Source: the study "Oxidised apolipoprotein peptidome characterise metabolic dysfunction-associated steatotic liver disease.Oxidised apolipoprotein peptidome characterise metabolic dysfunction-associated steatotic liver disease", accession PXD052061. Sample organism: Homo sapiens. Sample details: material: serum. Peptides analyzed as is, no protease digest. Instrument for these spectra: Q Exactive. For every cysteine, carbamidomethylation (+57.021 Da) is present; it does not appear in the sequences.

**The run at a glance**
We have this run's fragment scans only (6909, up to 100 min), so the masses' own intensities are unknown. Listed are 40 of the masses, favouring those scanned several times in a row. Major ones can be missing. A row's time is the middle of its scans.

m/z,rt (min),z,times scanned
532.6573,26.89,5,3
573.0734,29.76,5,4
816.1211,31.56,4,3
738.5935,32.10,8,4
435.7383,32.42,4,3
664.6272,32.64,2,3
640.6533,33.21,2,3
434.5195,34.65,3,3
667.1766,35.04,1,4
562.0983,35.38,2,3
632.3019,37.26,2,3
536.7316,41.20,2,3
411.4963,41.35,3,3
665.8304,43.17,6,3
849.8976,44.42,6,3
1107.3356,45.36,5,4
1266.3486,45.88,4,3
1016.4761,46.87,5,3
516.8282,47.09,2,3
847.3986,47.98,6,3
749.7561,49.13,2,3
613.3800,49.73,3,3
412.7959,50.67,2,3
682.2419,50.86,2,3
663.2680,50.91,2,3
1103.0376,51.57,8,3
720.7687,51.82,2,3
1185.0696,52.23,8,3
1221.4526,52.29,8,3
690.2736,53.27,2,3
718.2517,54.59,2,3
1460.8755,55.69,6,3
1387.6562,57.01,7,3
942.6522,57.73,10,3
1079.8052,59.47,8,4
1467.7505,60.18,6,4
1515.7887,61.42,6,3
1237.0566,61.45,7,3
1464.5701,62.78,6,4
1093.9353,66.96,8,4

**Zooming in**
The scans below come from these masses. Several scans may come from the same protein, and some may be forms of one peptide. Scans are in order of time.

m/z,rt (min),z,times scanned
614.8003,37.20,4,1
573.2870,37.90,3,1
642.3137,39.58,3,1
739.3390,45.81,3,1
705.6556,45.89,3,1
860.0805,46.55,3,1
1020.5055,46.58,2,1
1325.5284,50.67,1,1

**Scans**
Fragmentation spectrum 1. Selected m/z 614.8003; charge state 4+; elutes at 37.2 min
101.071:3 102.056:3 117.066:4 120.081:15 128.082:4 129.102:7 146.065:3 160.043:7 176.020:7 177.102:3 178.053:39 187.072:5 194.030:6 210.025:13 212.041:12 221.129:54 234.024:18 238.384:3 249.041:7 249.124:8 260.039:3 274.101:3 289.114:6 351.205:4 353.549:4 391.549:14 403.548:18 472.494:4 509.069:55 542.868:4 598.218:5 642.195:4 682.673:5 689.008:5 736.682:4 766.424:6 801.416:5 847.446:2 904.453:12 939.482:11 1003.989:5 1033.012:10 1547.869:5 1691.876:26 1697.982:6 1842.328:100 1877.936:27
Sequences that fit: {"TFGSGEADCGLRPLFEKKSLED": "60%", "anything else": "40%"}
Protein: Prothrombin (F2, P00734), if the peptide is right
Fragment matches: E immonium at 102.056, F immonium at 120.081, a2 at 221.129, b2 at 249.124, int(SGE) at 274.101, y20^3+ at 736.682, y13^2+ at 766.424, y16^2+ at 939.482, y17^2+ at 1003.989, y14 at 1691.876, y16 at 1877.936

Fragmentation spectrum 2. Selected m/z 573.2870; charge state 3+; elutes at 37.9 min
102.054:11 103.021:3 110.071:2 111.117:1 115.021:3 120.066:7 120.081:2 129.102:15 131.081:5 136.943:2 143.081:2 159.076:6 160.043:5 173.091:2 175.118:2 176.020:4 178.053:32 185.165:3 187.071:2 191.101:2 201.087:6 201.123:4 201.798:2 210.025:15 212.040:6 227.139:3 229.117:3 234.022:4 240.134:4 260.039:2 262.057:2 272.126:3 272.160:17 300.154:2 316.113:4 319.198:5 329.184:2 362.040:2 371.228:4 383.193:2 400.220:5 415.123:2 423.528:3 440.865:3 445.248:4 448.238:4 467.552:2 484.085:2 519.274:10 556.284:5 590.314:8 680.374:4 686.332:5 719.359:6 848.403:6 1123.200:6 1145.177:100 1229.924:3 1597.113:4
Sequences that fit: {"SALVEGEIAEEAAEKAT": "99%"}
Protein: Caveolae-associated protein 2 (CAVIN2, O95810)
Fragment matches: y1-H2O at 102.054, y1 at 120.066, a2 at 131.081, b2 at 159.076, y2-H2O at 173.091, y2 at 191.101, b3 at 272.160, int(GEI) at 300.154, int(EGE) at 316.113, y3 at 319.198, b4 at 371.228, int(AAEK) at 400.220, y4 at 448.238, y5 at 519.274, y6 at 590.314, b7 at 686.332, y7 at 719.359, y8 at 848.403

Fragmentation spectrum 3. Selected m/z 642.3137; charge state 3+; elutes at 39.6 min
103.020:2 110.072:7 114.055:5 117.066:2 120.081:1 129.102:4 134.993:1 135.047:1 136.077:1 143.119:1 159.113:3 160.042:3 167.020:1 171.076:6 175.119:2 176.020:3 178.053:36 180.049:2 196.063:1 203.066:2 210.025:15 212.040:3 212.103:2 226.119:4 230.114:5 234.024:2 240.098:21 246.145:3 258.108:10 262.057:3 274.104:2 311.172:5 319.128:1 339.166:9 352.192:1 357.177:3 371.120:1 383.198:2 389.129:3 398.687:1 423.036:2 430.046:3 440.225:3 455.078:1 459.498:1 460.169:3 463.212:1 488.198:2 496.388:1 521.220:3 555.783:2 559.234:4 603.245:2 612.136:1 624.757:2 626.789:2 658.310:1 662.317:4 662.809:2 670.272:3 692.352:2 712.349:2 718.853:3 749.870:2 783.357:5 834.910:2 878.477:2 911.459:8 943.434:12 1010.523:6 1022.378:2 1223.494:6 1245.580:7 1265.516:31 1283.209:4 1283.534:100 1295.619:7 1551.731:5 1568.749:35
Sequences that fit: {"(+42.01)-AGSVADSDAVVKLDDGHLN": "99%"}
Protein: Galectin-related protein (LGALSL, Q3ZCW2)
Fragment matches: H immonium at 110.072, b1 at 114.055, b2 at 171.076, y4-NH3^2+ at 212.103, a3 at 230.114, b3-H2O at 240.098, y2 at 246.145, b3 at 258.108, int(ADS) at 274.104, b4-H2O at 339.166, b4 at 357.177, y3 at 383.198, int(ADSD) at 389.129, y4 at 440.225, y6 at 670.272, y7 at 783.357, y8 at 911.459, y9 at 1010.523, y15-NH3 at 1551.731, y15 at 1568.749

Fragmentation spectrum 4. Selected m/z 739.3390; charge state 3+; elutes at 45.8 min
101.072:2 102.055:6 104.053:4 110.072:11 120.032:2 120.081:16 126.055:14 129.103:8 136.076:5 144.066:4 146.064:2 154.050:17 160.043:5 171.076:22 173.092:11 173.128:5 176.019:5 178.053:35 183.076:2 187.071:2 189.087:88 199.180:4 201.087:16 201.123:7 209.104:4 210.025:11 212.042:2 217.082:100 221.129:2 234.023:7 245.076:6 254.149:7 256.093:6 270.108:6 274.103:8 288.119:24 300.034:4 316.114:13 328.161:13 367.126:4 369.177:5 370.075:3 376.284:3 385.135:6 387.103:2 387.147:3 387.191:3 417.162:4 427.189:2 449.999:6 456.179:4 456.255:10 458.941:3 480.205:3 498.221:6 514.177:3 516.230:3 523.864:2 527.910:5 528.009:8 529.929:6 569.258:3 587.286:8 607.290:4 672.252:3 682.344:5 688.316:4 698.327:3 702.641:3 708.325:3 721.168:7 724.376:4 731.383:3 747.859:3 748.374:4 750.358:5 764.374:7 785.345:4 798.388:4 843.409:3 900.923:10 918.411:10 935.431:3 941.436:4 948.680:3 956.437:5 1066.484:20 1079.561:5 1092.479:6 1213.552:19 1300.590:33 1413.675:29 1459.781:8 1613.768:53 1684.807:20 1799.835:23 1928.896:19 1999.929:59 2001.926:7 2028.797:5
Sequences that fit: {"SEAEDASLLSFMQGYMKHAT": "99%"}
Protein: Apolipoprotein C-III (APOC3, P02656)
Fragment matches: Q immonium at 101.072, y1-H2O at 102.055, M immonium at 104.053, H immonium at 110.072, F immonium at 120.081, Y immonium at 136.076, y2-H2O at 173.092, int(SL-CO) at 173.128, int(EA-H2O) at 183.076, int(DA) at 187.071, a2 at 189.087, int(EA) at 201.087, int(SL) at 201.123, int(HA) at 209.104, b2 at 217.082, int(ED) at 245.076, int(DAS-H2O) at 256.093, b3-H2O at 270.108, int(DAS) at 274.103, b3 at 288.119, int(AED) at 316.114, y3 at 328.161, b4 at 417.162, y4 at 456.255, b5-H2O at 514.177, y5 at 587.286, y10^2+ at 607.290, b7-H2O at 672.252, y12-H2O^2+ at 698.327, y6 at 750.358, b8-H2O at 785.345, y14-H2O^2+ at 798.388, y8-NH3 at 918.411, y8 at 935.431, y17-NH3^2+ at 956.437, y9 at 1066.484, y10 at 1213.552, y11 at 1300.590, y12 at 1413.675, y14 at 1613.768, y15 at 1684.807, y16 at 1799.835, y17 at 1928.896, y18 at 1999.929

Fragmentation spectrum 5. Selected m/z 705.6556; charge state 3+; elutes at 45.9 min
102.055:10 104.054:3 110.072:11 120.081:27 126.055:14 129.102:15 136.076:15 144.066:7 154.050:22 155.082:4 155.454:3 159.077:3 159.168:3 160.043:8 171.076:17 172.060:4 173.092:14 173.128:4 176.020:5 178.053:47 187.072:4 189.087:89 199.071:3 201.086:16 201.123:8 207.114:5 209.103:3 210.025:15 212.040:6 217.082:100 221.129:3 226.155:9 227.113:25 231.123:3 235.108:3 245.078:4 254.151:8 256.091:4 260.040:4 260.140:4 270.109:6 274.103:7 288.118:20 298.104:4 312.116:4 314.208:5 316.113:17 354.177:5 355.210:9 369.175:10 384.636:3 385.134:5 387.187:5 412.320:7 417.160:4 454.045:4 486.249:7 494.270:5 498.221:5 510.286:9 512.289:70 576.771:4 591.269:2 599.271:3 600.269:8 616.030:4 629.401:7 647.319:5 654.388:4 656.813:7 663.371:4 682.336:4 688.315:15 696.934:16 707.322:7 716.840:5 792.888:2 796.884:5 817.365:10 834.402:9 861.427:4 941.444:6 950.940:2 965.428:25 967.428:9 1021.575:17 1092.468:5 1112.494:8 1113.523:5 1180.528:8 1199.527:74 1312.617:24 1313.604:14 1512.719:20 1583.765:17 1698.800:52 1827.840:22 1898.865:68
Compared with scan 4, the neutral mass is about 101.05 Da lighter. Shared peaks include scan 4's b2, b3 and b4. Shifted by that mass: that scan's y3 to 227.113 (y2 here), y4 to 355.210 (y3 here), y9 to 965.428 (y8 here), y10 to 1112.494 (y9 here), y11 to 1199.527 (y10 here).
Sequences that fit: {"SEAEDASLLSFMQGYMKHA": "99%"}
Protein: Apolipoprotein C-III (APOC3, P02656)
Fragment matches: E immonium at 102.055, M immonium at 104.054, H immonium at 110.072, F immonium at 120.081, Y immonium at 136.076, int(AS) at 159.077, int(EA-CO) at 173.092, int(SL-CO) at 173.128, int(DA) at 187.072, a2 at 189.087, b2-H2O at 199.071, int(EA) at 201.086, int(SL) at 201.123, int(SF-CO) at 207.114, y2-H2O at 209.103, b2 at 217.082, y2 at 227.113, int(SF) at 235.108, int(ED) at 245.078, int(DAS-H2O) at 256.091, int(MK) at 260.140, b3-H2O at 270.109, int(DAS) at 274.103, b3 at 288.118, int(AED-H2O) at 298.104, int(SLL) at 314.208, int(AED) at 316.113, y3 at 355.210, int(DASL) at 387.187, b4 at 417.160, y4 at 486.249, y10-H2O^2+ at 591.269, y10^2+ at 600.269, y11^2+ at 656.813, y7-NH3 at 817.365, y7 at 834.402, y8 at 965.428, y9 at 1112.494, y10 at 1199.527, y11 at 1312.617, y13 at 1512.719, y14 at 1583.765, y15 at 1698.800, y16 at 1827.840, y17 at 1898.865

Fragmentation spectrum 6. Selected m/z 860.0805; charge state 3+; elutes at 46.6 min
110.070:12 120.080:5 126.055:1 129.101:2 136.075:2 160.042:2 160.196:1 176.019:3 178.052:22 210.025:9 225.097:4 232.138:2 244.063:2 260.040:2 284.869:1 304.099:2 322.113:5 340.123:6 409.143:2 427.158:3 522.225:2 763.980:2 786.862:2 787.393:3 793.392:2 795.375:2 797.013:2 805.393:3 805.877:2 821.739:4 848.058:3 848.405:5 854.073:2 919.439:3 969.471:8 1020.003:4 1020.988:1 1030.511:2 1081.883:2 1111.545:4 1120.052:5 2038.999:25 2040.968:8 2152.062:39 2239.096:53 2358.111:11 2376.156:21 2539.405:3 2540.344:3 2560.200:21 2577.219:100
Sequences that fit: {"DSHSLTTNIMEILRGDFSSANNR": "90%"}
Protein: Fibrinogen alpha chain (FGA, P02671)
Fragment matches: H immonium at 110.070, F immonium at 120.080, int(SH) at 225.097, b3-H2O at 322.113, b3 at 340.123, b4-H2O at 409.143, b4 at 427.158, b5-H2O at 522.225, y7 at 795.375, y14^2+ at 805.393, y22^3+ at 821.739, p-H2O^3+ at 854.073, b9 at 969.471, y18^2+ at 1020.003, y20-NH3^2+ at 1111.545, y20^2+ at 1120.052, y18 at 2038.999, y19 at 2152.062, y20 at 2239.096, y21 at 2376.156

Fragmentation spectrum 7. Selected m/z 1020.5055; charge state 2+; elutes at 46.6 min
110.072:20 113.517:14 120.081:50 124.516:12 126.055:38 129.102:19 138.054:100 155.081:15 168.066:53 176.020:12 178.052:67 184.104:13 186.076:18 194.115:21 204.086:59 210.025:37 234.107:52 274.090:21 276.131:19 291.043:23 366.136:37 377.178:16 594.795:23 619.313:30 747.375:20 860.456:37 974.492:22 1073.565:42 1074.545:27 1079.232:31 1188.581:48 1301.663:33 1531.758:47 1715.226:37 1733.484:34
Sequences that fit: {"SLRFDGALNVDLTEFQTN": "99%"}
Protein: Tubulin alpha-1A chain (TUBA1A, Q71U36) (or a close relative)
Fragment matches: F immonium at 120.081, y2 at 234.107, int(FQT) at 377.178, b11^2+ at 594.795, b5 at 619.313, b7 at 747.375, b8 at 860.456, b9 at 974.492, b10 at 1073.565, b11 at 1188.581, b12 at 1301.663, b14 at 1531.758

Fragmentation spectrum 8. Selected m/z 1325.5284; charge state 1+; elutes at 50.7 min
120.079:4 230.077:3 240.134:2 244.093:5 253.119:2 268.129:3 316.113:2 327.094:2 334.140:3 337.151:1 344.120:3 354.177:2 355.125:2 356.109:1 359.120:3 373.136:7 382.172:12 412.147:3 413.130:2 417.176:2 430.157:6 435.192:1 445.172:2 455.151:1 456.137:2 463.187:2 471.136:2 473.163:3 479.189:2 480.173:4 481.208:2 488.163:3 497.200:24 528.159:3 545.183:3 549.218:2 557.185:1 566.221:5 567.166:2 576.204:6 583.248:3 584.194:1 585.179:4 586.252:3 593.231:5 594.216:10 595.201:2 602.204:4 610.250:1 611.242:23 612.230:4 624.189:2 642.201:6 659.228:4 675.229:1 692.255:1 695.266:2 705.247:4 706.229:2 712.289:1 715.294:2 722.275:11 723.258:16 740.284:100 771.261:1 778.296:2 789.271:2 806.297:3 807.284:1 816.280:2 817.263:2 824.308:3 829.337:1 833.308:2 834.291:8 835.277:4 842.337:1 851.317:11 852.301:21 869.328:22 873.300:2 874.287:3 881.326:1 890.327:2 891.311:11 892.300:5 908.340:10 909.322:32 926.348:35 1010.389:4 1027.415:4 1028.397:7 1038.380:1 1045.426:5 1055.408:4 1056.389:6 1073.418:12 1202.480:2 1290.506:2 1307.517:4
Sequences that fit: {"(-17.03)-QGVNDNEEGFFS": "99%"}
Protein: Fibrinogen beta chain (FGB, P02675)
Fragment matches: F immonium at 120.079, int(ND) at 230.077, a3 at 240.134, int(NE) at 244.093, y2 at 253.119, b3 at 268.129, int(EEG) at 316.113, int(EGF) at 334.140, int(NDN) at 344.120, a4 at 354.177, int(NEE-H2O) at 355.125, int(DNE) at 359.120, int(NEE) at 373.136, b4 at 382.172, int(NEEG) at 430.157, int(NDNE) at 473.163, int(EGFF) at 481.208, int(DNEE) at 488.163, b5 at 497.200, a6 at 583.248, y5 at 586.252, b6-H2O at 593.231, b6-NH3 at 594.216, b6 at 611.242, a7 at 712.289, y6 at 715.294, b7-H2O at 722.275, b7-NH3 at 723.258, b7 at 740.284, y7 at 829.337, b8-H2O at 851.317, b8-NH3 at 852.301, b8 at 869.328, b9-H2O at 908.340, b9-NH3 at 909.322, b9 at 926.348, a10 at 1045.426, b10-H2O at 1055.408, b10-NH3 at 1056.389, b10 at 1073.418, b11-H2O at 1202.480, p-H2O at 1307.517

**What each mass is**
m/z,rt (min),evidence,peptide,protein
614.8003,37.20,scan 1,TFGSGEADCGLRPLFEKKSLED (uncertain),"F2, if the peptide is right"
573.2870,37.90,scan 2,SALVEGEIAEEAAEKAT,CAVIN2
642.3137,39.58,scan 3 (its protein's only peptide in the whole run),(+42.01)-AGSVADSDAVVKLDDGHLN,LGALSL (rests on one peptide)
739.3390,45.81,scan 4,SEAEDASLLSFMQGYMKHAT,APOC3
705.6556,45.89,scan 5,SEAEDASLLSFMQGYMKHA,APOC3
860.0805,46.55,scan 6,DSHSLTTNIMEILRGDFSSANNR,FGA
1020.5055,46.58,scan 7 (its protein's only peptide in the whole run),SLRFDGALNVDLTEFQTN,TUBA1A (or a close relative) (rests on one peptide)
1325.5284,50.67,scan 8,(-17.03)-QGVNDNEEGFFS,FGB

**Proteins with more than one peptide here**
- Scans 4 and 5: 2 peptides of Apolipoprotein C-III (APOC3, P02656). These scans cover residues 21-40 of its 99 residues.